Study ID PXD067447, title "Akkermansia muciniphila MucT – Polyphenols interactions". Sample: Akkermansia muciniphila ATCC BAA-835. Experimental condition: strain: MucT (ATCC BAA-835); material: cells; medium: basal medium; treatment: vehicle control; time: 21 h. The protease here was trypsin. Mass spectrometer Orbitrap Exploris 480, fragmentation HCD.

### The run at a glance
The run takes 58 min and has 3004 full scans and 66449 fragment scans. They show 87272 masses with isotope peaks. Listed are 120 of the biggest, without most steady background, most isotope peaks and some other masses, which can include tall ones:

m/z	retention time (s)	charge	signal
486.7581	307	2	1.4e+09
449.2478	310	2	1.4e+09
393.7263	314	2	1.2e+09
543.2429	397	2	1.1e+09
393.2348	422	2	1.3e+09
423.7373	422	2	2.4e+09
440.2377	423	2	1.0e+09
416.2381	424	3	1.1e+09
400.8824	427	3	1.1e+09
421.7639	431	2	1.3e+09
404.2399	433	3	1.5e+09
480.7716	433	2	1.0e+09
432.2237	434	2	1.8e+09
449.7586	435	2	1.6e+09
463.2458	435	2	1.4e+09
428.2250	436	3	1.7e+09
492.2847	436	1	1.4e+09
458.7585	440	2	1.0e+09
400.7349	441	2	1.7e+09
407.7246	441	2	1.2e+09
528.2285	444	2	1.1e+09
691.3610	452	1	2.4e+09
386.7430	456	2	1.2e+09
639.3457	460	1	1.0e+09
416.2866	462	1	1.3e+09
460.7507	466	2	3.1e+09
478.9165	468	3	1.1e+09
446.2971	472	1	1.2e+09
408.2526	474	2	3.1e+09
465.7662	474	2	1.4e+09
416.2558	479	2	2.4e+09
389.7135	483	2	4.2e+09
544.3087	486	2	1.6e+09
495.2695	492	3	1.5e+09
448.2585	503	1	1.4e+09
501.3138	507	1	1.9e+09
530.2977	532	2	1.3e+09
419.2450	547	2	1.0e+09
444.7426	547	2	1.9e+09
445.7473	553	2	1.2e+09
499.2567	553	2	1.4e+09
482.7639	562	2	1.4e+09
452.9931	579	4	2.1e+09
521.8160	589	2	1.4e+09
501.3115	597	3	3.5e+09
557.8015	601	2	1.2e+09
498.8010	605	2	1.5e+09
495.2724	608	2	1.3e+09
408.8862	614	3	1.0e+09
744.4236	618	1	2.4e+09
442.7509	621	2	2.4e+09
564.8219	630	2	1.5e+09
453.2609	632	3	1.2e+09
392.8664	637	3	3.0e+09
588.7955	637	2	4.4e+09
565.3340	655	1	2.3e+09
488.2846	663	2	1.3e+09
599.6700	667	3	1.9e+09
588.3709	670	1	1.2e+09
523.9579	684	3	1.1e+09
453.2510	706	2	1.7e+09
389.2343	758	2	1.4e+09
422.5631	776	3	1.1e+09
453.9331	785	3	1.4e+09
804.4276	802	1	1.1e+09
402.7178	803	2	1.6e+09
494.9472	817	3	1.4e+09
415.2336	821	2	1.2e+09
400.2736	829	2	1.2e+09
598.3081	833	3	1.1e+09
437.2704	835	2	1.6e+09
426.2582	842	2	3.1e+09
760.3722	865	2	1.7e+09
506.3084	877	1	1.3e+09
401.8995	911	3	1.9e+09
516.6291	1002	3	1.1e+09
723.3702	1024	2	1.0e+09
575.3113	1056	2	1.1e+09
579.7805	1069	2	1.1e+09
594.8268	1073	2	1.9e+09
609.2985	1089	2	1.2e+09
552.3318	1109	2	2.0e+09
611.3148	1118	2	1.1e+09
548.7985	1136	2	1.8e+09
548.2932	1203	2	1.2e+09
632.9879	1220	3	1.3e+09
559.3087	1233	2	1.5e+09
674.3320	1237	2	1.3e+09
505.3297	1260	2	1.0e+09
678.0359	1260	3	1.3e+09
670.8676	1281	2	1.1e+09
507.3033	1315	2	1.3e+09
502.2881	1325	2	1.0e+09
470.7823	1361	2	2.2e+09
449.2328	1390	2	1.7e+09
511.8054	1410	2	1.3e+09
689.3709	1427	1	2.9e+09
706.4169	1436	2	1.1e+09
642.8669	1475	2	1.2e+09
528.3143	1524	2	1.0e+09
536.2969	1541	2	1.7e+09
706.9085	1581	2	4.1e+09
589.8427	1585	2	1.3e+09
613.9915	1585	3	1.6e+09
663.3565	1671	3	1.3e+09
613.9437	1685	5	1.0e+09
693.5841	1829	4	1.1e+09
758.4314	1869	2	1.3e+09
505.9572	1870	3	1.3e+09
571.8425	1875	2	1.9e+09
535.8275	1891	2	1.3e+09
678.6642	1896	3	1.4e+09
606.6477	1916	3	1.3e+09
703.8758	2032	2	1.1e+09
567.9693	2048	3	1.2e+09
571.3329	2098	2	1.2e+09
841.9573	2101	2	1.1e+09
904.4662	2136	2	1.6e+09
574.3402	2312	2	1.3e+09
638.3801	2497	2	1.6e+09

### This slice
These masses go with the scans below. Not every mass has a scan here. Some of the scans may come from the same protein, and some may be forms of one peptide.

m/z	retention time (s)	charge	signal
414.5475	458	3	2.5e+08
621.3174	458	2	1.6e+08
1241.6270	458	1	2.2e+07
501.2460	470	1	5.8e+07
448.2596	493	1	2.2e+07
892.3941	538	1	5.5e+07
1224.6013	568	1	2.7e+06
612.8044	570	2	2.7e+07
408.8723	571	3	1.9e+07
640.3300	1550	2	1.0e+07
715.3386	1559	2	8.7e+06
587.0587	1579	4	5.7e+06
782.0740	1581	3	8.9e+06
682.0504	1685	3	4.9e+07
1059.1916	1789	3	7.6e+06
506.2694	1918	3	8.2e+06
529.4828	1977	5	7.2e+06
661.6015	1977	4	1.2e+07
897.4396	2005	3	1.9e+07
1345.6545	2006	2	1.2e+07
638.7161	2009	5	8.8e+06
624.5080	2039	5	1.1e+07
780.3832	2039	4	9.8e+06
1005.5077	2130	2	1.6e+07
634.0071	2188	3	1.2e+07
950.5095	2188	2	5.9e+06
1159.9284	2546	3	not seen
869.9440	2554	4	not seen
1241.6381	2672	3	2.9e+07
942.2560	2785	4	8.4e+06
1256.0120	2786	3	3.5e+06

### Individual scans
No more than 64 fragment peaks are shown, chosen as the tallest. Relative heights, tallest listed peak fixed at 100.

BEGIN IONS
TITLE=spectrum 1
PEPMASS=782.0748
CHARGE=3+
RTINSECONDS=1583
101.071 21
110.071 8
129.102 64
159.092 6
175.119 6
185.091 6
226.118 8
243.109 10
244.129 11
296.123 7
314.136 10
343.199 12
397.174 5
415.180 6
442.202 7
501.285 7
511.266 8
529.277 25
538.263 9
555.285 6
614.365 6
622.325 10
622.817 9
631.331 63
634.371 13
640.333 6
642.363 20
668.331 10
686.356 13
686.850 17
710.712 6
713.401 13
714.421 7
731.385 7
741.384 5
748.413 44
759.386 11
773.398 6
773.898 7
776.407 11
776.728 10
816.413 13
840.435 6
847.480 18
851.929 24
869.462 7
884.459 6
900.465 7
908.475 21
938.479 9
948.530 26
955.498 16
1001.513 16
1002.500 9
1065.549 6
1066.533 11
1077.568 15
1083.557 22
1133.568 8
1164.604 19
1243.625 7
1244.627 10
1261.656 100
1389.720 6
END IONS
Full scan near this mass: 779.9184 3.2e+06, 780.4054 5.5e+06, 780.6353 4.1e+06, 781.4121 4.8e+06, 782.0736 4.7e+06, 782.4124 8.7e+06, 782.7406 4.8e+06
Top candidate: VDKWLANGAQPSETVNSMIRK (confidence 99%)
From: Small ribosomal subunit protein bS16 (rpsP, B2UMG5)
Interpreted peaks: 101.071 = imm(Q); 129.102 = y1-H2O; 159.092 = imm(W); 185.091 = PS internal; 226.118 = QP internal; 243.109 = ANG internal; 244.129 = DK internal; 296.123 = PSE-H2O internal; 314.136 = PSE internal; 343.199 = b3; 415.180 = PSET internal; 501.285 = a4; 511.266 = b4-H2O; 529.277 = b4; 614.365 = a5; 622.325 = y11-H2O^2; 622.817 = y11-NH3^2; 631.331 = y11^2; 634.371 = y5; 642.363 = b5; 686.356 = y12-H2O^2; 686.850 = y12-NH3^2; 710.712 = y19^3; 713.401 = b6; 731.385 = y6-NH3; 748.413 = y6; 759.386 = y14^2; 816.413 = y15^2; 847.480 = y7; 851.929 = y16^2; 884.459 = b8; 908.475 = y17^2; 938.479 = b9-NH3; 948.530 = y8; 955.498 = b9; 1001.513 = y18^2; 1065.549 = y19^2; 1066.533 = b10-NH3; 1077.568 = y9; 1083.557 = b10; 1164.604 = y10; 1244.627 = y11-NH3; 1261.656 = y11; 1389.720 = y12

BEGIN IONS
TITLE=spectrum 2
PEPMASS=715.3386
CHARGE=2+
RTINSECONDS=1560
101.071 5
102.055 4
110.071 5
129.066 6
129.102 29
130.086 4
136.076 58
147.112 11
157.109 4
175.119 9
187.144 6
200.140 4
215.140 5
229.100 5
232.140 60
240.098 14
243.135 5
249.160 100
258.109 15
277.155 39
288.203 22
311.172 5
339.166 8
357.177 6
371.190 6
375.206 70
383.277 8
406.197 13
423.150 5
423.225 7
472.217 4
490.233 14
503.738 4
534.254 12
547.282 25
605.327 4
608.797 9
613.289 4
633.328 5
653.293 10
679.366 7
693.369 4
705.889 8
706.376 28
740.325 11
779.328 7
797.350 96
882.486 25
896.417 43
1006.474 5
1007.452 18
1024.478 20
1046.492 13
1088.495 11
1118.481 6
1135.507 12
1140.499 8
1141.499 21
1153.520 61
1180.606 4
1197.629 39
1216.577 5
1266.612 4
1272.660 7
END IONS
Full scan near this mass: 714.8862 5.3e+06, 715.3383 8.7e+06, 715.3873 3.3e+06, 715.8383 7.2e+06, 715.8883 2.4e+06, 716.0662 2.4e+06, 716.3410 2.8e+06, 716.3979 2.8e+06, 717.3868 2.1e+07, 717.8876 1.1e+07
Top candidate: YIEQVGSYDPMK (confidence 99%)
From: Small ribosomal subunit protein bS16 (rpsP, B2UMG5)
Interpreted peaks: 101.071 = imm(Q); 102.055 = imm(E); 129.102 = y1-H2O; 130.086 = y1-NH3; 136.076 = imm(Y); 147.112 = y1; 215.140 = IE-CO internal; 229.100 = PM internal; 240.098 = EQ-H2O internal; 243.135 = IE internal; 249.160 = a2; 258.109 = EQ internal; 277.155 = b2; 339.166 = EQV-H2O internal; 357.177 = EQV internal; 371.190 = IEQ internal; 375.206 = y3; 406.197 = b3; 423.150 = GSYD internal; 490.233 = y4; 503.738 = y9-H2O^2; 534.254 = b4; 605.327 = a5; 633.328 = b5; 653.293 = y5; 740.325 = y6; 797.350 = y7; 896.417 = y8; 1006.474 = y9-H2O; 1007.452 = y9-NH3; 1024.478 = y9; 1153.520 = y10; 1266.612 = y11

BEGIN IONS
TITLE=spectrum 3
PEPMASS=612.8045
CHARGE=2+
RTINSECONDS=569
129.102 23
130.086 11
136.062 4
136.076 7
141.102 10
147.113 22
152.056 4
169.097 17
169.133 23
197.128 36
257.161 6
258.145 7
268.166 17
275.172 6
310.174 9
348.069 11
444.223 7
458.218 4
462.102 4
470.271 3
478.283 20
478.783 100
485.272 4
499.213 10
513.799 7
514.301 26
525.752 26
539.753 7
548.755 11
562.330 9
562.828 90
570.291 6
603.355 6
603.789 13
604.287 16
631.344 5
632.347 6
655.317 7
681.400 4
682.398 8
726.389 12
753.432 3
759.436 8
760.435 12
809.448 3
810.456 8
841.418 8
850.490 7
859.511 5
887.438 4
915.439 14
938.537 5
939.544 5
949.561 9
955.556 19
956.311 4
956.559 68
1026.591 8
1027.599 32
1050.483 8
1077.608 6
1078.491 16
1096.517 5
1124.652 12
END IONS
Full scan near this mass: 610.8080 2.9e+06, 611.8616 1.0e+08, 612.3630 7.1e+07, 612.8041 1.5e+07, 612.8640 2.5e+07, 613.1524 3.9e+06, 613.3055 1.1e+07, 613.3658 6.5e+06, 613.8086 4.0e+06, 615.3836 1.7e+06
Top candidate: (-17.03)-QGSKDRPYYK (confidence 99%)
From: Small ribosomal subunit protein bS16 (rpsP, B2UMG5)
Interpreted peaks: 129.102 = y1-H2O; 130.086 = y1-NH3; 136.076 = imm(Y); 147.113 = y1; 310.174 = y2; 458.218 = b8^2; 499.213 = b5; 539.753 = b9^2; 570.291 = y4; 603.789 = p-H2O^2; 604.287 = p-NH3^2; 655.317 = b6; 726.389 = y5; 841.418 = y6; 887.438 = a8; 915.439 = b8; 1078.491 = b9

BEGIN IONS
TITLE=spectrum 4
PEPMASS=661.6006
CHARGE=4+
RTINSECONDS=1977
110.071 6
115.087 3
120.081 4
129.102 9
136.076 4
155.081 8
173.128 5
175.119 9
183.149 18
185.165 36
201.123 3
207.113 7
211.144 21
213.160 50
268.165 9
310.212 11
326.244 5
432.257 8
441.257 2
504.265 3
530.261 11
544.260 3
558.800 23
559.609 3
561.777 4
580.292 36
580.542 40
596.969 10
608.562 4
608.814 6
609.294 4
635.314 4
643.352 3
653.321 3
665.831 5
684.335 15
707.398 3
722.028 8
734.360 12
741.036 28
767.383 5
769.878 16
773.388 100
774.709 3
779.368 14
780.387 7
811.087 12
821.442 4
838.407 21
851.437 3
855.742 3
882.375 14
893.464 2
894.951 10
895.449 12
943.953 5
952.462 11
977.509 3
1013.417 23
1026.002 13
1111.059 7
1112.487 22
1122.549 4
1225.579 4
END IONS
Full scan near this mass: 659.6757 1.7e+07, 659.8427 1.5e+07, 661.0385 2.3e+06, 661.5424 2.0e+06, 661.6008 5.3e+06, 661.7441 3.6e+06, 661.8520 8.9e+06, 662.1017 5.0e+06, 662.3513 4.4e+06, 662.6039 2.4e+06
Top candidate: LVLPGLFDIHAHLCQPGREDKER (confidence 85%); alternatively LVLPGLFDLHAHLCQPGREDKER (confidence 10%)
From: Dihydroorotase, multifunctional complex type (Amuc_0111, B2ULR2)
Interpreted peaks for the first candidate: 110.071 = imm(H); 120.081 = imm(F); 155.081 = PG internal; 175.119 = y1; 183.149 = LP-CO internal; 185.165 = a2; 211.144 = LP internal; 213.160 = b2; 268.165 = LPG internal; 310.212 = VLP internal; 326.244 = b3; 432.257 = y3; 530.261 = y4-NH3; 580.292 = y20^4; 580.542 = y20^4 13C; 596.969 = y15^3; 608.562 = y21^4; 608.814 = y21^4 13C; 609.294 = y10^2; 635.314 = y16^3; 665.831 = y11^2; 684.335 = y17^3; 722.028 = y18^3; 734.360 = y12^2; 741.036 = y19^3; 769.878 = y13^2; 773.388 = y20^3; 811.087 = y21^3; 838.407 = y14^2; 894.951 = y15^2; 895.449 = y15^2 13C; 943.953 = y16-NH3^2; 952.462 = y16^2; 1026.002 = y17^2; 1111.059 = y19^2

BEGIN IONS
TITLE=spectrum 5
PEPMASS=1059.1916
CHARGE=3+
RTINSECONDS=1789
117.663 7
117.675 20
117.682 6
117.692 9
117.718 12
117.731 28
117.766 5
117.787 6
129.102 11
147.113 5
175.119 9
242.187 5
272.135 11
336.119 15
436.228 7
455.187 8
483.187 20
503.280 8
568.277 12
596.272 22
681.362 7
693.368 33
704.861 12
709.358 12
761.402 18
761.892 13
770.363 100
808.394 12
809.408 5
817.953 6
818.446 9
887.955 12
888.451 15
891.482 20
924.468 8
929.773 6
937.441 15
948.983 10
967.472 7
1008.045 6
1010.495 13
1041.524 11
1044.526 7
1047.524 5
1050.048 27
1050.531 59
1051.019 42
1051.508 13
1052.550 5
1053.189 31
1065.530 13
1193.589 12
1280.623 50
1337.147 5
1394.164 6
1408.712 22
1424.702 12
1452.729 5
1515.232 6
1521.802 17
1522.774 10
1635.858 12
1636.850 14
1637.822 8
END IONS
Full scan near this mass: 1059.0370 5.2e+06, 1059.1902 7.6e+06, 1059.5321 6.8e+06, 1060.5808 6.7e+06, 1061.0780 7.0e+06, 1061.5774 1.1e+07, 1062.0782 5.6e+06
Top candidate: RDGRYIEQVGSYDPMKEGVNYTIDLEK (confidence 90%)
From: Small ribosomal subunit protein bS16 (rpsP, B2UMG5) (or a close relative)
Interpreted peaks: 129.102 = y1-H2O; 147.113 = y1; 272.135 = b2; 704.861 = y12^2; 761.402 = b6; 770.363 = b13^2; 1053.189 = p-H2O^3; 1280.623 = y11; 1337.147 = y23-H2O^2; 1394.164 = b24^2; 1408.712 = y12; 1424.702 = b12; 1452.729 = y25^2; 1515.232 = b26^2; 1522.774 = y13-NH3; 1636.850 = y14

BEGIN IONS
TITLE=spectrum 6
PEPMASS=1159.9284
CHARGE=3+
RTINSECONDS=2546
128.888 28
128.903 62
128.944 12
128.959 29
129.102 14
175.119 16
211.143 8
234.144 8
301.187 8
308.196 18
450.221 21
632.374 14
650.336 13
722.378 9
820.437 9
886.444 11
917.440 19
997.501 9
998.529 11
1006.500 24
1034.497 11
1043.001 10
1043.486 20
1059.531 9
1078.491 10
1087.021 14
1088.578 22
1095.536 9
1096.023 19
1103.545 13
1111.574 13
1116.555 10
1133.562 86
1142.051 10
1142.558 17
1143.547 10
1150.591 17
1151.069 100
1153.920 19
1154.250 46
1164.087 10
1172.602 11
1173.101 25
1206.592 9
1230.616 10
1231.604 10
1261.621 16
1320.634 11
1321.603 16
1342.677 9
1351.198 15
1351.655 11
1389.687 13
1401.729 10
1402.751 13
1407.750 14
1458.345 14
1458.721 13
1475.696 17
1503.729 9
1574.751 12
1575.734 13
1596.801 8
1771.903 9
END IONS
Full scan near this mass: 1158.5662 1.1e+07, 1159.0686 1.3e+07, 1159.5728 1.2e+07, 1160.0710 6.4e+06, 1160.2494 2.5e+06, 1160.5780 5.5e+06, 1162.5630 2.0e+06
Top candidate: EGVNYTINLEKVDKWLAN(+0.98)GAQPSETVNSMIR (confidence 50%); alternatively EGVNYTIN(+0.98)LEKVDKWLANGAQPSETVNSMIR (confidence 30%)
From: Small ribosomal subunit protein bS16 (rpsP, B2UMG5)
Interpreted peaks for the first candidate: 175.119 = y1; 820.437 = y7; 886.444 = b15-H2O^2; 1059.531 = y19^2; 1116.555 = y10-NH3; 1133.562 = b10; 1153.920 = p-H2O^3; 1154.250 = p-NH3^3; 1164.087 = b21-H2O^2; 1173.101 = b21^2; 1261.621 = b11; 1320.634 = b24-H2O^2; 1342.677 = b12-H2O; 1351.198 = y24^2; 1389.687 = y13; 1407.750 = y25^2; 1458.721 = b13-NH3; 1575.734 = y15; 1596.801 = y28^2; 1771.903 = b15-H2O

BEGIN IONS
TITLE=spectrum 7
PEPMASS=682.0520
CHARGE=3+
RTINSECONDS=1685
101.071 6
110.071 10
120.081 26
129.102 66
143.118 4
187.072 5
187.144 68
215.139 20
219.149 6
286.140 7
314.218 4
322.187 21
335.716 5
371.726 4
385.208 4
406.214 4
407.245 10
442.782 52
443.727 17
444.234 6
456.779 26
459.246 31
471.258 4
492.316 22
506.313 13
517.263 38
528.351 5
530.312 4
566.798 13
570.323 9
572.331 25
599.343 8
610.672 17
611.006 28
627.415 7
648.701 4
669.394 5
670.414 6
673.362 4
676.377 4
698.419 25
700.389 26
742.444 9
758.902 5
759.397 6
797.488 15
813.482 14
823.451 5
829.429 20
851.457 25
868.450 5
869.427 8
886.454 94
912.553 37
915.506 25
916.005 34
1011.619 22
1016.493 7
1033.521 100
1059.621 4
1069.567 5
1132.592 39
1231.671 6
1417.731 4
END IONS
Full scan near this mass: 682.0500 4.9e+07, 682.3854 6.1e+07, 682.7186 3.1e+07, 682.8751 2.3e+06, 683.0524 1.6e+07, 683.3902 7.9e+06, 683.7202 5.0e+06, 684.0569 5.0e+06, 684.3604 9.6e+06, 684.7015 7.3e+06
Top candidate: TLKGKVDAVVFGEQLHRF (confidence 99%)
From: Dihydroorotase, multifunctional complex type (Amuc_0111, B2ULR2)
Interpreted peaks: 101.071 = imm(Q); 110.071 = imm(H); 120.081 = imm(F); 187.072 = DA internal; 187.144 = a2; 215.139 = b2; 286.140 = VDA internal; 314.218 = KGK internal; 322.187 = y2; 371.726 = b7^2; 385.208 = VDAV internal; 406.214 = y6-H2O^2; 407.245 = b8^2; 443.727 = y7^2; 456.779 = b9^2; 459.246 = y3; 506.313 = b10^2; 517.263 = y8^2; 528.351 = b5; 566.798 = y9^2; 572.331 = y4; 610.672 = y16^3; 611.006 = y16^3 13C; 627.415 = b6; 676.377 = p-NH3^3; 700.389 = y5; 742.444 = b7; 758.902 = y13^2; 759.397 = y13^2 13C; 813.482 = b8; 829.429 = y6; 851.457 = y15^2; 868.450 = y7-H2O; 869.427 = y7-NH3; 886.454 = y7; 912.553 = b9; 915.506 = y16^2; 916.005 = y16^2 13C; 1011.619 = b10; 1016.493 = y8-NH3; 1033.521 = y8; 1132.592 = y9; 1417.731 = y12

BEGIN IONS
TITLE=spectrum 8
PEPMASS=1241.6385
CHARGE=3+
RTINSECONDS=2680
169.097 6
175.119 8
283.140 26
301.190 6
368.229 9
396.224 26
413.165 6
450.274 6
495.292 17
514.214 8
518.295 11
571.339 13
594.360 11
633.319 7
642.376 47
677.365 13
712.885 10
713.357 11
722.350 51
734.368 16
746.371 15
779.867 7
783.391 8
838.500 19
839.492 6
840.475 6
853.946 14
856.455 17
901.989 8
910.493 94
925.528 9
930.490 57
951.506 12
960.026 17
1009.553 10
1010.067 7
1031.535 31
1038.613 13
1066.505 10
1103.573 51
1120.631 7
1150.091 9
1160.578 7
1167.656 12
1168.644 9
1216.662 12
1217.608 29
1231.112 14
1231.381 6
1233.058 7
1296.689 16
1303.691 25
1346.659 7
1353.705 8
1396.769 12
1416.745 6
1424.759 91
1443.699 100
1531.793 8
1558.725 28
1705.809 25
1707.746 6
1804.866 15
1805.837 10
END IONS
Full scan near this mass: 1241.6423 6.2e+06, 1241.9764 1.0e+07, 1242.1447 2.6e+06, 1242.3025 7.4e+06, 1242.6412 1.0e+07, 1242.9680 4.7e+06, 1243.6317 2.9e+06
Top candidate: RLMGLAPVSLEEGAPANLVVFDPEGETPVTDETLR (confidence 99%)
From: Dihydroorotase, multifunctional complex type (Amuc_0111, B2ULR2)
Interpreted peaks: 169.097 = AP internal; 175.119 = y1; 283.140 = PAN internal; 396.224 = PANL internal; 413.165 = PEGE internal; 495.292 = PANLV internal; 514.214 = PEGET internal; 518.295 = y4; 571.339 = b5; 594.360 = PANLVV internal; 633.319 = y5; 642.376 = b6; 677.365 = b13^2; 712.885 = b14^2; 713.357 = y13-H2O^2; 722.350 = y13^2; 734.368 = y6; 779.867 = y14^2; 838.500 = b8; 853.946 = b17^2; 901.989 = b18-NH3^2; 910.493 = b18^2; 925.528 = b9; 930.490 = y8; 951.506 = b19-NH3^2; 960.026 = b19^2; 1009.553 = b20^2; 1031.535 = y9; 1038.613 = b10; 1150.091 = y21^2; 1160.578 = y10; 1167.656 = b11; 1217.608 = y11; 1296.689 = b12; 1346.659 = y12; 1353.705 = b13; 1396.769 = a14; 1424.759 = b14; 1443.699 = y13; 1558.725 = y14; 1705.809 = y15; 1804.866 = y16
Likely co-fragmented peptide: IALSSTQSYDISLPFITADASGPK, 2+, precursor 1241.64. Ions: 301.190 = y3; 746.371 = y8; 1066.505 = b10; 1103.573 = y11; 1216.662 = y12; 1303.691 = y13; 1531.793 = y15

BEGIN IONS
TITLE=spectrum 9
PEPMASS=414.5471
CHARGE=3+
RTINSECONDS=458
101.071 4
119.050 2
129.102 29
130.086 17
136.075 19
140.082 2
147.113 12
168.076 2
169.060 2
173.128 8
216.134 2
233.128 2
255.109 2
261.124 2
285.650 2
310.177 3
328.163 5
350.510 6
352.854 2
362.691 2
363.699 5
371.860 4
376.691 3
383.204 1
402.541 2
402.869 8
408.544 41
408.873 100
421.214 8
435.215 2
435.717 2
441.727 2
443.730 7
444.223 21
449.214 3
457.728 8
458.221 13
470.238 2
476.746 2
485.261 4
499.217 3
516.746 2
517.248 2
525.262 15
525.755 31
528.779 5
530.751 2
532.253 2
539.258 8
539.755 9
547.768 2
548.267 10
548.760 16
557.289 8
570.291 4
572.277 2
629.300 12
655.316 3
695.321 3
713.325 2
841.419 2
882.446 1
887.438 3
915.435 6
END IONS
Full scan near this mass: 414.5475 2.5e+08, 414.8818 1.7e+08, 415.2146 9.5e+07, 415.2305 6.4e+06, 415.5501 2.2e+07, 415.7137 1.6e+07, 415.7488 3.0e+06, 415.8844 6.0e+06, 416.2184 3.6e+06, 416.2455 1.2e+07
Against scan 3, the neutral mass is about 17.03 Da heavier. The peaks in common include scan 3's y1, y2, y4 and y6. Moved by the same mass, divided by the ion's charge: that scan's b9^2 to 548.267.
Top candidate: QGSKDRPYYK (confidence 99%)
From: Small ribosomal subunit protein bS16 (rpsP, B2UMG5)
Interpreted peaks: 101.071 = a1; 129.102 = y1-H2O; 130.086 = y1-NH3; 136.075 = imm(Y); 147.113 = y1; 168.076 = b2-H2O; 169.060 = b2-NH3; 216.134 = SK internal; 233.128 = PY-CO internal; 255.109 = b3-H2O; 261.124 = PY internal; 285.650 = y4^2; 310.177 = y2; 328.163 = b6-NH3^2; 352.854 = y8^3; 363.699 = y5^2; 371.860 = y9^3; 376.691 = b7-NH3^2; 383.204 = b4-H2O; 408.544 = p-H2O^3; 408.873 = p-NH3^3; 421.214 = y6^2; 457.728 = b8-H2O^2; 458.221 = b8-NH3^2; 476.746 = y7-NH3^2; 485.261 = y7^2; 499.217 = b5-NH3; 528.779 = y8^2; 532.253 = DRPY internal; 539.258 = b9-H2O^2; 539.755 = b9-NH3^2; 548.267 = b9^2; 557.289 = y9^2; 570.291 = y4; 655.316 = b6-NH3; 841.419 = y6; 915.435 = b8-NH3

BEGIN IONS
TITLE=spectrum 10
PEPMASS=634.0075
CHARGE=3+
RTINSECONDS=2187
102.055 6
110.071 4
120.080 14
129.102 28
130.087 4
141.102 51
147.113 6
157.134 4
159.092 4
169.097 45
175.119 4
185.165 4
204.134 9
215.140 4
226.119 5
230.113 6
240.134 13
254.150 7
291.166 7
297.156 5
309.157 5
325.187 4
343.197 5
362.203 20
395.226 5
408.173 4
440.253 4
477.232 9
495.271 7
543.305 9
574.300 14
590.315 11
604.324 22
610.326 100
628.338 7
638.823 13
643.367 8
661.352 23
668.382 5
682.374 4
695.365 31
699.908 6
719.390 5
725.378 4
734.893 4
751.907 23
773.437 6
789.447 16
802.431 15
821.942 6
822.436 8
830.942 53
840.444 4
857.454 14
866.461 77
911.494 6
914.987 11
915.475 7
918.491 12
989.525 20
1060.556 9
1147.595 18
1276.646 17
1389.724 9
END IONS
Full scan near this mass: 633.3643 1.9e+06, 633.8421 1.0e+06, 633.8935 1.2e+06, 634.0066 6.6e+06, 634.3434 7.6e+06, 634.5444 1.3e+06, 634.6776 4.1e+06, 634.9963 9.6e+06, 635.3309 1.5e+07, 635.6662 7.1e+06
Top candidate: APAGTLLESAAEKALDASGK (confidence 99%)
From: Dihydroorotase, multifunctional complex type (Amuc_0111, B2ULR2)
Interpreted peaks: 102.055 = imm(E); 129.102 = y1-H2O; 130.087 = y1-NH3; 141.102 = a2; 147.113 = y1; 169.097 = b2; 204.134 = y2; 215.140 = TL internal; 226.119 = PAG internal; 230.113 = y5-H2O^2; 240.134 = b3; 291.166 = y3; 297.156 = b4; 343.197 = AGTL internal; 362.203 = y4; 395.226 = y8^2; 440.253 = PAGTL internal; 477.232 = y5; 495.271 = y10^2; 574.300 = y12^2; 590.315 = y6; 610.326 = y19^3; 638.823 = y13^2; 661.352 = y7; 695.365 = y14^2; 751.907 = y15^2; 789.447 = y8; 802.431 = y16^2; 821.942 = y17-H2O^2; 822.436 = b9-H2O; 830.942 = y17^2; 840.444 = b9; 857.454 = y18-H2O^2; 866.461 = y18^2; 914.987 = y19^2; 918.491 = y9; 989.525 = y10; 1060.556 = y11; 1147.595 = y12; 1276.646 = y13; 1389.724 = y14

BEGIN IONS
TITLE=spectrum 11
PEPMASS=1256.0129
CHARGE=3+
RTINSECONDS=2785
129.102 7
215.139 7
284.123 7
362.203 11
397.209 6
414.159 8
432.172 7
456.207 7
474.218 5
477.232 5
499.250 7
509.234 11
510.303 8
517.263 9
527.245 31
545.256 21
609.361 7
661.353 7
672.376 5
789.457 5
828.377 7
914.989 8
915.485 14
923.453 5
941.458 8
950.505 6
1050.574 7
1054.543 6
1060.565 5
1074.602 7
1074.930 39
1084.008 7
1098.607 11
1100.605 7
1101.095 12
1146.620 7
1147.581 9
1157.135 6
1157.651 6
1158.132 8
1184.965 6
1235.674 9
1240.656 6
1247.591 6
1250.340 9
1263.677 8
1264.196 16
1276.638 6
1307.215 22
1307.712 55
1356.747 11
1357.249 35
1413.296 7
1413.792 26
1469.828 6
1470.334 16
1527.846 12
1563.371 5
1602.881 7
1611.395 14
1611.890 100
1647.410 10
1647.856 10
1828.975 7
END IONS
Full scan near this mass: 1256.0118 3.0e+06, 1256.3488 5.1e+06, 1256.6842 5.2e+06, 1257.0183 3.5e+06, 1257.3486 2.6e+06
Compared with scan 10, the neutral mass is about 1866.02 Da heavier. Recurring here: scan 10's y4, y5, y7, y8, y11, y12, y13 and y19^2.
Top candidate: LTDGSAPADLLVSGGVITAKAPAGTLLESAAEKALDASGK (confidence 90%)
From: Dihydroorotase, multifunctional complex type (Amuc_0111, B2ULR2)
Interpreted peaks: 129.102 = y1-H2O; 215.139 = b2; 284.123 = PAD internal; 362.203 = y4; 397.209 = PADL internal; 456.207 = b5-H2O; 474.218 = b5; 477.232 = y5; 517.263 = a6; 527.245 = b6-H2O; 545.256 = b6; 609.361 = PADLLV internal; 661.353 = y7; 789.457 = y8; 828.377 = b9; 914.989 = y19^2; 915.485 = y19^2 13C; 923.453 = b10-H2O; 941.458 = b10; 950.505 = y20^2; 1054.543 = b11; 1060.565 = y11; 1100.605 = y23^2; 1147.581 = y12; 1157.135 = y24^2; 1240.656 = b13; 1250.340 = p-NH3^3; 1263.677 = y27^2; 1276.638 = y13; 1307.215 = y28^2; 1307.712 = y28^2 13C; 1356.747 = y29^2; 1413.296 = y30^2; 1469.828 = y31^2; 1470.334 = y31^2 13C; 1602.881 = y34-NH3^2; 1611.395 = y34^2; 1828.975 = y19

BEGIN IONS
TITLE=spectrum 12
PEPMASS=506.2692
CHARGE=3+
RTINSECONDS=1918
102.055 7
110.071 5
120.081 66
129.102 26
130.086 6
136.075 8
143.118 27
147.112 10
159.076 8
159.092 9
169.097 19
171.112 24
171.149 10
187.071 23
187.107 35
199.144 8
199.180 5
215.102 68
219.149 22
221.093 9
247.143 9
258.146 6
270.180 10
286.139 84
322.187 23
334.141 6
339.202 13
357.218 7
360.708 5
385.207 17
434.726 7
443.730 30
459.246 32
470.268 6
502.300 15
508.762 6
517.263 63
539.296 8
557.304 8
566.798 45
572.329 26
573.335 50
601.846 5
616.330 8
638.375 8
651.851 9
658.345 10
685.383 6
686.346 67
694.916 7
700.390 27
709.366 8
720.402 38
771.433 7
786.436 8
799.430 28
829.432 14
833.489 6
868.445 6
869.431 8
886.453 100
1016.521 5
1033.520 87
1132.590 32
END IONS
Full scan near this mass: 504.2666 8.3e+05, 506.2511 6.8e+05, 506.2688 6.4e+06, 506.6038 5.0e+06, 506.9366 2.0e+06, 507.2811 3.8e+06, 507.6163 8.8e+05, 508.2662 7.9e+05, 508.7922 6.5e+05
Compared with scan 7, this peptide measures about 527.35 Da lighter. Shared peaks include that scan's y5, y6, y7, y7^2, y8, y8^2, y9 and y9^2. Shifted by that mass: scan 7's b7 to 215.102 (b2 here), b8 to 286.139 (b3 here), b9 to 385.207 (b4 here).
Top candidate: VDAVVFGEQLHRF (confidence 99%)
From: Dihydroorotase, multifunctional complex type (Amuc_0111, B2ULR2)
Interpreted peaks: 102.055 = imm(E); 110.071 = imm(H); 120.081 = imm(F); 143.118 = AV-CO internal; 159.076 = DA-CO internal; 171.112 = AV internal; 171.149 = VV-CO internal; 187.071 = DA internal; 187.107 = a2; 199.144 = VV internal; 215.102 = b2; 219.149 = VF-CO internal; 247.143 = VF internal; 258.146 = a3; 270.180 = AVV internal; 286.139 = b3; 322.187 = y2; 334.141 = FGE internal; 385.207 = b4; 434.726 = y7-H2O^2; 443.730 = y7^2; 459.246 = y3; 517.263 = y8^2; 566.798 = y9^2; 572.329 = y4; 616.330 = y10^2; 651.851 = y11^2; 700.390 = y5; 709.366 = y12^2; 829.432 = y6; 868.445 = y7-H2O; 869.431 = y7-NH3; 886.453 = y7; 1033.520 = y8; 1132.590 = y9

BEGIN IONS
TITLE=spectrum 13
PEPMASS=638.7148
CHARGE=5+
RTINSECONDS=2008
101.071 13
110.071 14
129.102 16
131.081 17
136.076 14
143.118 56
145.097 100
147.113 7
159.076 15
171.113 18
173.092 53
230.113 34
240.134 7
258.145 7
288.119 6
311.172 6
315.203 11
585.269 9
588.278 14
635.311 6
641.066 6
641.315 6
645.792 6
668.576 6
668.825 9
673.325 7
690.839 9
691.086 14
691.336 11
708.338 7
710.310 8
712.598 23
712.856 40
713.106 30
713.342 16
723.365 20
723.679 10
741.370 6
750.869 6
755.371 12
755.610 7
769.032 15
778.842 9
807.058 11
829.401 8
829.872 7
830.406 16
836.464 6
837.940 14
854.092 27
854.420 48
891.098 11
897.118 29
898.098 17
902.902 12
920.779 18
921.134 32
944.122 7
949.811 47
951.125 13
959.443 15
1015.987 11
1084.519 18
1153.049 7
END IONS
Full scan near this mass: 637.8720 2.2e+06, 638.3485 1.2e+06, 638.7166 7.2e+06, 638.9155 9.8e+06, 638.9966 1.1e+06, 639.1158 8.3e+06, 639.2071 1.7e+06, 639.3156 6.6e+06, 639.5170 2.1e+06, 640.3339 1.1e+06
Top candidate: TAGLSAEAALHHLLFTHEDVGRYDTC(+71.04)YK (confidence 70%)
From: Dihydroorotase, multifunctional complex type (Amuc_0111, B2ULR2), if the peptide is right
Interpreted peaks: 110.071 = imm(H); 129.102 = y1-H2O; 136.076 = imm(Y); 145.097 = a2; 147.113 = y1; 173.092 = b2; 230.113 = b3; 240.134 = GLS-H2O internal; 258.145 = GLS internal; 288.119 = SAE internal; 585.269 = y4; 588.278 = y9^2; 635.311 = p-NH3^5; 645.792 = y10^2; 710.310 = y11^2; 769.032 = y18^3; 778.842 = y12^2; 830.406 = y20^3; 854.092 = y21^3; 854.420 = y21^3 13C; 902.902 = y14^2; 920.779 = y23^3; 959.443 = y15^2; 1015.987 = y16^2; 1084.519 = y17^2; 1153.049 = y18^2

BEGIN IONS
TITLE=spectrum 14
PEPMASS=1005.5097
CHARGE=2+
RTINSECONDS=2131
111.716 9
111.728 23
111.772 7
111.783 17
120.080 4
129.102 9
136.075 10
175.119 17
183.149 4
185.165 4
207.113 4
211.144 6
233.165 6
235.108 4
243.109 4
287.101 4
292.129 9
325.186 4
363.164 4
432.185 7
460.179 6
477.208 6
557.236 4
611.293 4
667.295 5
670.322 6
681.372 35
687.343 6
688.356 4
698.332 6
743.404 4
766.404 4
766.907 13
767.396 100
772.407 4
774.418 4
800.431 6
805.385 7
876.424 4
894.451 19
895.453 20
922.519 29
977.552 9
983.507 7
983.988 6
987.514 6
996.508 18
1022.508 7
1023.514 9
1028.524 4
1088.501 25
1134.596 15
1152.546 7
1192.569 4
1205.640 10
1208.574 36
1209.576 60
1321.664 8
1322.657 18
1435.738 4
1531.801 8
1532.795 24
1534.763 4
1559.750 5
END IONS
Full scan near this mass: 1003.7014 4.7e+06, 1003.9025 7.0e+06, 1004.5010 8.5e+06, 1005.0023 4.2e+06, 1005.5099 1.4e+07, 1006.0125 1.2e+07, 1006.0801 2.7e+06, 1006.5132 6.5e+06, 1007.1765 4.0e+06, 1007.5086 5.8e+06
Top candidate: FITDGDRAPDNMLLLYR (confidence 99%)
From: Dihydroorotase, multifunctional complex type (Amuc_0111, B2ULR2)
Interpreted peaks: 120.080 = imm(F); 136.075 = imm(Y); 175.119 = y1; 233.165 = a2; 667.295 = b12^2; 681.372 = y11^2; 767.396 = y13^2; 805.385 = b7; 876.424 = b8; 922.519 = y7; 996.508 = p-H2O^2; 1088.501 = b10; 1134.596 = y9; 1205.640 = y10; 1559.750 = b14
Likely co-fragmented peptide: AYGANPLIGEQPVSGFMTR, 2+, precursor 1004.50. Ions: 235.108 = b2; 292.129 = b3; 363.164 = b4; 477.208 = b5; 611.293 = y5; 687.343 = b7; 698.332 = y6; 800.431 = b8; 894.451 = y8; 1022.508 = y9; 1208.574 = y11; 1321.664 = y12; 1531.801 = y14

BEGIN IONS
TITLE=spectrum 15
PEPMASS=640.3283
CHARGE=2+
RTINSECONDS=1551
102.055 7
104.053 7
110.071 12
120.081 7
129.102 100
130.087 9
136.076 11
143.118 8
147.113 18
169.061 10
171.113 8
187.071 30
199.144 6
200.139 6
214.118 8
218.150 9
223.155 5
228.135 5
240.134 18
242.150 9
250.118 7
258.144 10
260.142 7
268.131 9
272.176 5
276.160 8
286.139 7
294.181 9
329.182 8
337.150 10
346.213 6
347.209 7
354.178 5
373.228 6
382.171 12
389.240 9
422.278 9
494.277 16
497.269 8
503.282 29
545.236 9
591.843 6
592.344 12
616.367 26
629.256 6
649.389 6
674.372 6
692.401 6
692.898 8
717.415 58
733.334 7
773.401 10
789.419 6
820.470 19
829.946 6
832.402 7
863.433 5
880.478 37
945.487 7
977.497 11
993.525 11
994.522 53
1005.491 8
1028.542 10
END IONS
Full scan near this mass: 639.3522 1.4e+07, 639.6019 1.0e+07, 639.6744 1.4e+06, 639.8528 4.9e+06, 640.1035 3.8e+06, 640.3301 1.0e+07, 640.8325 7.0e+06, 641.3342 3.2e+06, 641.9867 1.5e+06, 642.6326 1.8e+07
Top candidate: EGVNYTINLEK (confidence 99%)
From: Small ribosomal subunit protein bS16 (rpsP, B2UMG5)
Interpreted peaks: 102.055 = a1; 129.102 = y1-H2O; 130.087 = y1-NH3; 136.076 = imm(Y); 147.113 = y1; 169.061 = b2-H2O; 187.071 = b2; 200.139 = IN-CO internal; 214.118 = VN internal; 228.135 = IN internal; 258.144 = a3; 268.131 = b3-H2O; 286.139 = b3; 329.182 = TIN internal; 382.171 = b4-H2O; 389.240 = y3; 503.282 = y4; 545.236 = b5-H2O; 616.367 = y5; 717.415 = y6; 880.478 = y7; 977.497 = y8-NH3; 994.522 = y8
Likely co-fragmented peptide: MKIWLDGKLVEQEEAK, 3+, precursor 639.68. Ions: 218.150 = y2; 260.142 = b2; 373.228 = b3; 733.334 = y6; 832.402 = y7; 945.487 = y8

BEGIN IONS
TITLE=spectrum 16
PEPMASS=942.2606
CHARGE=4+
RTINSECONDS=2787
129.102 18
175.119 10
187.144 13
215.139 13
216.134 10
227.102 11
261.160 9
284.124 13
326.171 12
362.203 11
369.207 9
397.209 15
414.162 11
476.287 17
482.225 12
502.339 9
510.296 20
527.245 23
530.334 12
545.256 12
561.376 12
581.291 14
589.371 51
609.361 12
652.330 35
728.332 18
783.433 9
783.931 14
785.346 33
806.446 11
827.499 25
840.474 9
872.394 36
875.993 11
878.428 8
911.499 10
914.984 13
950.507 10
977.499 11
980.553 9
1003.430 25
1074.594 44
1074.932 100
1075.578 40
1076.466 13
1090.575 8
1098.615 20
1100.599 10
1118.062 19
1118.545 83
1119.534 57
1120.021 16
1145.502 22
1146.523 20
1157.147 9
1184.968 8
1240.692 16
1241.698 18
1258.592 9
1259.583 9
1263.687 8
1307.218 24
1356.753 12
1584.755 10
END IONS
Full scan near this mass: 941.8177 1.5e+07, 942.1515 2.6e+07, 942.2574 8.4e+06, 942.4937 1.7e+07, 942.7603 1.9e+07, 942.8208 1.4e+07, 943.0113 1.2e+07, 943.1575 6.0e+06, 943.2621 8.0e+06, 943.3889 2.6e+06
The same neutral mass as scan 11, in a different charge state and at about the same time. Recurring here: scan 11's y4, y19^2, y20^2, y23^2, y24^2, y27^2, y28^2 and y29^2.
Top candidate: LTDGSAPADLLVSGGVITAKAPAGTLLESAAEKALDASGK (confidence 90%)
From: Dihydroorotase, multifunctional complex type (Amuc_0111, B2ULR2)
Interpreted peaks: 129.102 = y1-H2O; 187.144 = a2; 215.139 = b2; 362.203 = y4; 527.245 = b6-H2O; 545.256 = b6; 914.984 = y19^2; 950.507 = y20^2; 1074.594 = y34^3; 1074.932 = y34^3 13C; 1100.599 = y23^2; 1157.147 = y24^2; 1263.687 = y27^2; 1307.218 = y28^2; 1356.753 = y29^2

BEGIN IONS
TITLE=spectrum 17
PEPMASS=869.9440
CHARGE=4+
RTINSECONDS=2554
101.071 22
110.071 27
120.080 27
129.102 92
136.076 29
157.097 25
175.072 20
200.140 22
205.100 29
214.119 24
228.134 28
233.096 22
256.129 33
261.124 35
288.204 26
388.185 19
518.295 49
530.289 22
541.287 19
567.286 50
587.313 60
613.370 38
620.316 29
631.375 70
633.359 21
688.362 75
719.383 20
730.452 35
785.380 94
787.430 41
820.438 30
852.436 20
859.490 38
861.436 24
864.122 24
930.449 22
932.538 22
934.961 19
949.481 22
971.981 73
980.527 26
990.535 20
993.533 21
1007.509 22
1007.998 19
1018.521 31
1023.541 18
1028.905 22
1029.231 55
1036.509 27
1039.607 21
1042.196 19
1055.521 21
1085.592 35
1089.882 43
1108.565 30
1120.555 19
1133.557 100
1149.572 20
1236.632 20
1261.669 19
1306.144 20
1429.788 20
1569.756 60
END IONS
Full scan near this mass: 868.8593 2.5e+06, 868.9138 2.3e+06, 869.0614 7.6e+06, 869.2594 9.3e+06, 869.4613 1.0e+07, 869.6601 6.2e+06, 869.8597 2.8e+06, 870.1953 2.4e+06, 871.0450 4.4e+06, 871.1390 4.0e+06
Top candidate: EGVNYTINLEKVDKWLANGAQPSETVNSMIR (confidence 90%)
From: Small ribosomal subunit protein bS16 (rpsP, B2UMG5)
Interpreted peaks: 101.071 = imm(Q); 136.076 = imm(Y); 288.204 = y2; 567.286 = y10^2; 620.316 = y5; 719.383 = y6; 820.438 = y7; 949.481 = y8; 1036.509 = y9; 1108.565 = b20^2; 1133.557 = b10

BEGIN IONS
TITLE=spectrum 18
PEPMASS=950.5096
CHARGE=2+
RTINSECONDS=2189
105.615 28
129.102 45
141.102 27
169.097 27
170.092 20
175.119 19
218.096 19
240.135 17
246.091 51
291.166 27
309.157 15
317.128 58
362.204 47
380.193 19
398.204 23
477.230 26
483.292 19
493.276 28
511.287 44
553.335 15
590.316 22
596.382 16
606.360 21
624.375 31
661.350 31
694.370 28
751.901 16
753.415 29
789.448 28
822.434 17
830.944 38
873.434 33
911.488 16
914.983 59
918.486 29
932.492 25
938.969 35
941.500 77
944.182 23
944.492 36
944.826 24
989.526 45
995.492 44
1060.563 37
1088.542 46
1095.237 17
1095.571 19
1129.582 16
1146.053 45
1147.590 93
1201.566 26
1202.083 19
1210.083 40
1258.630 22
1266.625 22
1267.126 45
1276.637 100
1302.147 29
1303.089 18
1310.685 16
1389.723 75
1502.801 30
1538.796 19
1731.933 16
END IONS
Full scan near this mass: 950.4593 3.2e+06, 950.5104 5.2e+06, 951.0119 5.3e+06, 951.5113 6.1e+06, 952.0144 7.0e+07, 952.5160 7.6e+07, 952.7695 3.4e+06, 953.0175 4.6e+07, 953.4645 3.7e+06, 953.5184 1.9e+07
Same neutral mass as scan 10, in a different charge state and at about the same time. Recurring here: that scan's y10, y11, y12, y13, y14, y15^2, y17^2 and y19^2.
Top candidate: APAGTLLESAAEKALDASGK (confidence 99%)
From: Dihydroorotase, multifunctional complex type (Amuc_0111, B2ULR2)
Interpreted peaks: 129.102 = y1-H2O; 141.102 = a2; 169.097 = b2; 240.135 = b3; 291.166 = y3; 362.204 = y4; 380.193 = b5-H2O; 398.204 = b5; 477.230 = y5; 483.292 = a6; 493.276 = b6-H2O; 511.287 = b6; 553.335 = PAGTLL internal; 590.316 = y6; 606.360 = b7-H2O; 624.375 = b7; 661.350 = y7; 751.901 = y15^2; 753.415 = b8; 789.448 = y8; 822.434 = b9-H2O; 830.944 = y17^2; 911.488 = b10; 914.983 = y19^2; 918.486 = y9; 941.500 = p-H2O^2; 989.526 = y10; 1060.563 = y11; 1129.582 = y12-H2O; 1147.590 = y12; 1258.630 = y13-H2O; 1276.637 = y13; 1310.685 = b14; 1389.723 = y14; 1502.801 = y15; 1538.796 = b16; 1731.933 = y18

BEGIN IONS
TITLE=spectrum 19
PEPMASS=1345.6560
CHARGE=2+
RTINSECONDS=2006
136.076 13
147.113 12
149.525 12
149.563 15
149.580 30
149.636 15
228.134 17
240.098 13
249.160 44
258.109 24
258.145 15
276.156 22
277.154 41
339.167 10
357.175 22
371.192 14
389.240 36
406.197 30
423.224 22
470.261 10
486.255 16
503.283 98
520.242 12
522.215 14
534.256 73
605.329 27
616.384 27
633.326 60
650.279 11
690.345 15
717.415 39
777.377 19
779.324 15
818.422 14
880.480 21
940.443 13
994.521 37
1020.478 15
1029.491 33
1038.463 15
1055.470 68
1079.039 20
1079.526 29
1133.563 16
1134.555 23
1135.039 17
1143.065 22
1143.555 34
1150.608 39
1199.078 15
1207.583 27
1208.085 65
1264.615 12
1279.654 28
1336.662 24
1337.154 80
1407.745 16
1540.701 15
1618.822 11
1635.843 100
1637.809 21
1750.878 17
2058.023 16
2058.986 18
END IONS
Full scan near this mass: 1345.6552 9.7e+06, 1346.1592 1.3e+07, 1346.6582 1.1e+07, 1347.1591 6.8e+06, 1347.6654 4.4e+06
Compared with scan 2, the neutral mass is about 1260.63 Da heavier. Recurring here: that scan's b2, b3, b4, b5 and y1. Shifted by that mass: scan 2's y3 to 1635.843 (y14 here), y4 to 1750.878 (y15 here).
Top candidate: YIEQVGSYDPMKEGVNYTINLEK (confidence 99%)
From: Small ribosomal subunit protein bS16 (rpsP, B2UMG5)
Interpreted peaks: 136.076 = imm(Y); 147.113 = y1; 228.134 = QV internal; 240.098 = EQ-H2O internal; 249.160 = a2; 258.109 = EQ internal; 258.145 = y2-H2O; 276.156 = y2; 277.154 = b2; 339.167 = EQV-H2O internal; 357.175 = EQV internal; 371.192 = IEQ internal; 389.240 = y3; 406.197 = b3; 470.261 = IEQV internal; 486.255 = y4-NH3; 503.283 = y4; 534.256 = b4; 605.329 = a5; 633.326 = b5; 690.345 = b6; 717.415 = y6; 777.377 = b7; 818.422 = y14^2; 880.480 = y7; 940.443 = b8; 994.521 = y8; 1029.491 = y18^2; 1055.470 = b9; 1079.039 = y19^2; 1134.555 = y20-NH3^2; 1143.065 = y20^2; 1150.608 = y10; 1199.078 = b21-H2O^2; 1207.583 = y21^2; 1208.085 = b21^2; 1279.654 = y11; 1336.662 = p-H2O^2; 1337.154 = p-NH3^2; 1407.745 = y12; 1540.701 = b13; 1618.822 = y14-NH3; 1635.843 = y14; 1750.878 = y15

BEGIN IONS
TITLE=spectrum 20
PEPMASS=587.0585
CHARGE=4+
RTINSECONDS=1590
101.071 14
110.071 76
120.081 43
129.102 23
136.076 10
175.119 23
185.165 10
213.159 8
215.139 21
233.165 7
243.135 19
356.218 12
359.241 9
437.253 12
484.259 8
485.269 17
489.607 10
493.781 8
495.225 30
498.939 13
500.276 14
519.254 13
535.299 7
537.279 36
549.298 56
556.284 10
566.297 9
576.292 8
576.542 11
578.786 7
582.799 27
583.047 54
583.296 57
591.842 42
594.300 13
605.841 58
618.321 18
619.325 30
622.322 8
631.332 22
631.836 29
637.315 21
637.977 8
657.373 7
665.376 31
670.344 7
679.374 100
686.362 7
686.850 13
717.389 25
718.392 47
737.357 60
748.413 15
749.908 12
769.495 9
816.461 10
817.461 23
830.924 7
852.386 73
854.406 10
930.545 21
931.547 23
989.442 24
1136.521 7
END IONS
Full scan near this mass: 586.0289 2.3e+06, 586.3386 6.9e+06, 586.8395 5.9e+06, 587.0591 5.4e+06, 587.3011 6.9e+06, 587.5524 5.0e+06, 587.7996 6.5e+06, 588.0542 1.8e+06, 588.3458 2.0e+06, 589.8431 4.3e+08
Top candidate: VDKWLANGAQPSETVNSMIRK selected as M+1 (confidence 50%); alternatively VDKWLAN(+0.98)GAQPSETVNSMIRK (confidence 5%)
From: Small ribosomal subunit protein bS16 (rpsP, B2UMG5), if the peptide is right
Interpreted peaks for the first candidate: 101.071 = imm(Q); 129.102 = y1-H2O; 582.799 = y10^2; 583.296 = y10^2 13C; 622.322 = y11-H2O^2; 631.332 = y11^2; 631.836 = y11^2 13C; 686.362 = y12-H2O^2; 686.850 = y12-NH3^2; 748.413 = y6

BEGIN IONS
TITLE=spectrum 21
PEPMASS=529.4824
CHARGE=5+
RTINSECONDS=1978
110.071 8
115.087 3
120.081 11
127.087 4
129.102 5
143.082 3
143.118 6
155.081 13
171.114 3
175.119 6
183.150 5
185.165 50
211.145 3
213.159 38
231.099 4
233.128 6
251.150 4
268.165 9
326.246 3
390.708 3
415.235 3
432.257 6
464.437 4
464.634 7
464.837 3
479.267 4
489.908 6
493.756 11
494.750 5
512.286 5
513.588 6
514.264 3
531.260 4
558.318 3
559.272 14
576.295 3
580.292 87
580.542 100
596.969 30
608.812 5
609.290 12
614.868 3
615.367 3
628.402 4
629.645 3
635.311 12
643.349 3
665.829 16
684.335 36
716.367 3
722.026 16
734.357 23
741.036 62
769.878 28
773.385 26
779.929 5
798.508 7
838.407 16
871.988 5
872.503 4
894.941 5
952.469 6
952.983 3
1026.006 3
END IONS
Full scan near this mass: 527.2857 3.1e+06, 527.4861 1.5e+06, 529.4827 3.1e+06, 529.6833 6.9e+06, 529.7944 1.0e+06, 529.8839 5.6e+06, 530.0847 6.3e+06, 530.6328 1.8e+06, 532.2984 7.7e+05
The same neutral mass as scan 4, at another charge and at about the same time. Shared peaks include scan 4's y15^3, y16^2, y16^3, y17^2, y17^3, y18^3, y19^3 and y20^3.
Top candidate: LVLPGLFDIHAHLCQPGREDKER (confidence 85%); alternatively LVLPGLFDLHAHLCQPGREDKER (confidence 10%)
From: Dihydroorotase, multifunctional complex type (Amuc_0111, B2ULR2)
Interpreted peaks for the first candidate: 110.071 = imm(H); 120.081 = imm(F); 127.087 = PG-CO internal; 143.118 = GL-CO internal; 155.081 = PG internal; 171.114 = GL internal; 175.119 = y1; 183.150 = LP-CO internal; 185.165 = a2; 211.145 = LP internal; 213.159 = b2; 251.150 = IH internal; 268.165 = LPG internal; 326.246 = b3; 415.235 = y3-NH3; 432.257 = y3; 464.437 = y20^5; 464.634 = y20^5 13C; 464.837 = y20^5 13C2; 489.908 = y12^3; 493.756 = y8^2; 513.588 = y13^3; 559.272 = y14^3; 596.969 = y15^3; 609.290 = y10^2; 635.311 = y16^3; 643.349 = PGLFDI internal; 665.829 = y11^2; 684.335 = y17^3; 722.026 = y18^3; 734.357 = y12^2; 741.036 = y19^3; 769.878 = y13^2; 773.385 = y20^3; 838.407 = y14^2; 894.941 = y15^2; 952.469 = y16^2; 1026.006 = y17^2

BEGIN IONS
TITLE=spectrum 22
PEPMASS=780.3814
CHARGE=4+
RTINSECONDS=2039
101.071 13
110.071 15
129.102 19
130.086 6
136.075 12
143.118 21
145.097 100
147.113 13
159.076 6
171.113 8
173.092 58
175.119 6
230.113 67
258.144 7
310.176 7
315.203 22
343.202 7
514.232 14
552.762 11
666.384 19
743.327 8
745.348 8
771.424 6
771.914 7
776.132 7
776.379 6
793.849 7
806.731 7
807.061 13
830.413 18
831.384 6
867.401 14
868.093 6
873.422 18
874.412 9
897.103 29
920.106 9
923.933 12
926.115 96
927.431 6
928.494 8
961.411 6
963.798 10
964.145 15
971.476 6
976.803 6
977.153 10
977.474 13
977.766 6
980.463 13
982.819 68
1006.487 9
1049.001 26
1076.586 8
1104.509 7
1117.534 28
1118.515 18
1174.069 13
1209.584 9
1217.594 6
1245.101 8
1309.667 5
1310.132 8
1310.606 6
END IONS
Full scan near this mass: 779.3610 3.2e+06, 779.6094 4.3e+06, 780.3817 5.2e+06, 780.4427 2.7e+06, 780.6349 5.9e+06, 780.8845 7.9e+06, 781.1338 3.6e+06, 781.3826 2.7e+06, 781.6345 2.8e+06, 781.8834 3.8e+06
Top candidate: TAGLSAEAALHHLLFTHEDVGRYDTCYK (confidence 99%)
From: Dihydroorotase, multifunctional complex type (Amuc_0111, B2ULR2)
Interpreted peaks: 110.071 = imm(H); 129.102 = y1-H2O; 130.086 = y1-NH3; 136.075 = imm(Y); 143.118 = GL-CO internal; 145.097 = a2; 147.113 = y1; 159.076 = SA internal; 171.113 = GL internal; 173.092 = b2; 230.113 = b3; 258.144 = GLS internal; 310.176 = y2; 315.203 = a4; 343.202 = b4; 514.232 = y4; 552.762 = y9^2; 743.327 = y12^2; 745.348 = y18^3; 776.132 = p-NH3^4; 776.379 = p-NH3^4 13C; 793.849 = y13^2; 806.731 = y20^3; 807.061 = y20^3 13C; 830.413 = y21^3; 873.422 = y22^3; 897.103 = y23^3; 923.933 = y15^2; 926.115 = y24^3; 963.798 = y25^3; 971.476 = y16-H2O^2; 980.463 = y16^2; 982.819 = y26^3; 1006.487 = y27^3; 1049.001 = y17^2; 1104.509 = y9; 1117.534 = y18^2; 1174.069 = y19^2; 1209.584 = y20^2; 1245.101 = y21^2

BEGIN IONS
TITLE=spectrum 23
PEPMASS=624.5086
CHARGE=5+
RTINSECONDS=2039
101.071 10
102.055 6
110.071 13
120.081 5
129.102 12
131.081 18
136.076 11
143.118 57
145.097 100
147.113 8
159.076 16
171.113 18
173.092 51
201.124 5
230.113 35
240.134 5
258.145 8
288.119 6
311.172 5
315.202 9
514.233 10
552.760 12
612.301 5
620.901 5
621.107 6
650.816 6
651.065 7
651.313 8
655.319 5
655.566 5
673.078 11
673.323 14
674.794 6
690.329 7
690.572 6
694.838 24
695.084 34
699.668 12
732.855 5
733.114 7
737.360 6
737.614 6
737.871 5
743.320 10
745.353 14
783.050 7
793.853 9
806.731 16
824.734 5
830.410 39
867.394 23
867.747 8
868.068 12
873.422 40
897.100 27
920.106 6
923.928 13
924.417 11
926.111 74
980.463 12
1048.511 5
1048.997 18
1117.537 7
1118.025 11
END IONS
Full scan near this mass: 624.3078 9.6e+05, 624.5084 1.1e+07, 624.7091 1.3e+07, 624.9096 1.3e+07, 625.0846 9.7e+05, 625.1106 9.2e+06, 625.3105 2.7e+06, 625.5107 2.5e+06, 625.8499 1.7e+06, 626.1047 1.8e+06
Same neutral mass as scan 22, at another charge and at about the same time. The peaks in common include that scan's y17^2, y18^2, y18^3, y20^3, y21^3, y22^3, y23^3 and y24^3.
Top candidate: TAGLSAEAALHHLLFTHEDVGRYDTCYK (confidence 99%)
From: Dihydroorotase, multifunctional complex type (Amuc_0111, B2ULR2)
Interpreted peaks: 102.055 = imm(E); 110.071 = imm(H); 120.081 = imm(F); 129.102 = y1-H2O; 131.081 = SA-CO internal; 136.076 = imm(Y); 143.118 = GL-CO internal; 145.097 = a2; 147.113 = y1; 159.076 = SA internal; 171.113 = GL internal; 173.092 = b2; 201.124 = LS internal; 230.113 = b3; 240.134 = GLS-H2O internal; 258.145 = GLS internal; 288.119 = SAE internal; 514.233 = y4; 552.760 = y9^2; 612.301 = b7-H2O; 620.901 = p-H2O^5; 621.107 = p-NH3^5; 674.794 = y11^2; 699.668 = y17^3; 743.320 = y12^2; 745.353 = y18^3; 783.050 = y19^3; 793.853 = y13^2; 806.731 = y20^3; 830.410 = y21^3; 867.394 = y14^2; 873.422 = y22^3; 897.100 = y23^3; 923.928 = y15^2; 926.111 = y24^3; 980.463 = y16^2; 1048.997 = y17^2; 1117.537 = y18^2

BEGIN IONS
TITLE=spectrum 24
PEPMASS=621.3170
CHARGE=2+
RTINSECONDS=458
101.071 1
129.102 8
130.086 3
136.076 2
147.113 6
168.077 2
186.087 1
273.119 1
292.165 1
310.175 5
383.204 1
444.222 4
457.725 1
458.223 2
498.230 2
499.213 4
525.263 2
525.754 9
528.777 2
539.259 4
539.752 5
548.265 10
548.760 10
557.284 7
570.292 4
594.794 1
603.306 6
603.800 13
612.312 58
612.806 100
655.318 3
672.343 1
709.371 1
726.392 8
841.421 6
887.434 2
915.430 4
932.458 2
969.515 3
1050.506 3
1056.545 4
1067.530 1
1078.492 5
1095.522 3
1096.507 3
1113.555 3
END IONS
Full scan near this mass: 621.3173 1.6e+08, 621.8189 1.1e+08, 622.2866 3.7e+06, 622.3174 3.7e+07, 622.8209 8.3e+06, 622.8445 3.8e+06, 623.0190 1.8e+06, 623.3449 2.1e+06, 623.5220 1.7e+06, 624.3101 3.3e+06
Same neutral mass as scan 9, in a different charge state and at about the same time. Shared peaks include that scan's b9^2, y1, y2, y4, y6, y8^2 and y9^2.
Top candidate: QGSKDRPYYK (confidence 99%)
From: Small ribosomal subunit protein bS16 (rpsP, B2UMG5)
Interpreted peaks: 101.071 = a1; 129.102 = y1-H2O; 130.086 = y1-NH3; 136.076 = imm(Y); 147.113 = y1; 168.077 = b2-H2O; 186.087 = b2; 273.119 = b3; 292.165 = y2-H2O; 310.175 = y2; 383.204 = b4-H2O; 457.725 = b8-H2O^2; 458.223 = b8-NH3^2; 498.230 = b5-H2O; 499.213 = b5-NH3; 528.777 = y8^2; 539.259 = b9-H2O^2; 539.752 = b9-NH3^2; 548.265 = b9^2; 557.284 = y9^2; 570.292 = y4; 612.312 = p-H2O^2; 612.806 = p-NH3^2; 655.318 = b6-NH3; 672.343 = b6; 709.371 = y5-NH3; 726.392 = y5; 841.421 = y6; 915.430 = b8-NH3; 932.458 = b8; 969.515 = y7; 1056.545 = y8; 1067.530 = a9; 1078.492 = b9-NH3; 1095.522 = b9

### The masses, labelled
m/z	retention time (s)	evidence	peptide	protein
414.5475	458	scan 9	QGSKDRPYYK	rpsP
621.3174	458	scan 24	QGSKDRPYYK	rpsP
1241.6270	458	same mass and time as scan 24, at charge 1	QGSKDRPYYK	rpsP
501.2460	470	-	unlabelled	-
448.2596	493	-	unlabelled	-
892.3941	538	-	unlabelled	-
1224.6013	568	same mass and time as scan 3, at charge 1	(-17.03)-QGSKDRPYYK	rpsP
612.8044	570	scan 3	(-17.03)-QGSKDRPYYK	rpsP
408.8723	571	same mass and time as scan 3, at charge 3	(-17.03)-QGSKDRPYYK	rpsP
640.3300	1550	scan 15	EGVNYTINLEK	rpsP
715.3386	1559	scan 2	YIEQVGSYDPMK	rpsP
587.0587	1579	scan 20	VDKWLANGAQPSETVNSMIRK selected as M+1 (uncertain)	rpsP, if the peptide is right
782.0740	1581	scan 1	VDKWLANGAQPSETVNSMIRK	rpsP
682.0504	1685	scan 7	TLKGKVDAVVFGEQLHRF	Dihydroorotase, multifunctional complex type (B2ULR2)
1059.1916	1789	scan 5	RDGRYIEQVGSYDPMKEGVNYTIDLEK	rpsP (or a close relative)
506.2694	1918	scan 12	VDAVVFGEQLHRF	Dihydroorotase, multifunctional complex type (B2ULR2)
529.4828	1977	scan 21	LVLPGLFDIHAHLCQPGREDKER	Dihydroorotase, multifunctional complex type (B2ULR2)
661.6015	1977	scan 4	LVLPGLFDIHAHLCQPGREDKER	Dihydroorotase, multifunctional complex type (B2ULR2)
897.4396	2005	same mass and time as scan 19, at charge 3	YIEQVGSYDPMKEGVNYTINLEK	rpsP
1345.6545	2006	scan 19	YIEQVGSYDPMKEGVNYTINLEK	rpsP
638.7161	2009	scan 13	TAGLSAEAALHHLLFTHEDVGRYDTC(+71.04)YK (uncertain)	Dihydroorotase, multifunctional complex type (B2ULR2), if the peptide is right
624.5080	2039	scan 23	TAGLSAEAALHHLLFTHEDVGRYDTCYK	Dihydroorotase, multifunctional complex type (B2ULR2)
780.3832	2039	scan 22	TAGLSAEAALHHLLFTHEDVGRYDTCYK	Dihydroorotase, multifunctional complex type (B2ULR2)
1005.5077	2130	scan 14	FITDGDRAPDNMLLLYR	Dihydroorotase, multifunctional complex type (B2ULR2)
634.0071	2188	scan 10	APAGTLLESAAEKALDASGK	Dihydroorotase, multifunctional complex type (B2ULR2)
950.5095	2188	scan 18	APAGTLLESAAEKALDASGK	Dihydroorotase, multifunctional complex type (B2ULR2)
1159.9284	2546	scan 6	EGVNYTINLEKVDKWLAN(+0.98)GAQPSETVNSMIR (uncertain)	rpsP
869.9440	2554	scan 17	EGVNYTINLEKVDKWLANGAQPSETVNSMIR	rpsP
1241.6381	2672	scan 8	RLMGLAPVSLEEGAPANLVVFDPEGETPVTDETLR	Dihydroorotase, multifunctional complex type (B2ULR2)
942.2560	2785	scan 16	LTDGSAPADLLVSGGVITAKAPAGTLLESAAEKALDASGK	Dihydroorotase, multifunctional complex type (B2ULR2)
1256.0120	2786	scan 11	LTDGSAPADLLVSGGVITAKAPAGTLLESAAEKALDASGK	Dihydroorotase, multifunctional complex type (B2ULR2)

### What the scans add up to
- Scans 1, 2, 3, 5, 6, 9, 15, 17, 19 and 24: 7 peptides of Small ribosomal subunit protein bS16 (rpsP, B2UMG5). These scans cover residues 10-19 and 29-76 of its 80 residues. 1 of the peptides could also come from a close relative. Scan 20 may belong here too.
- Scans 4, 7, 8, 10, 11, 12, 14, 16, 18, 21, 22 and 23: 8 peptides of Dihydroorotase, multifunctional complex type (Amuc_0111, B2ULR2). These scans cover residues 12-74, 149-165, 250-277, 361-395 and 407-424 of its 424 residues. Scan 13 may belong here too.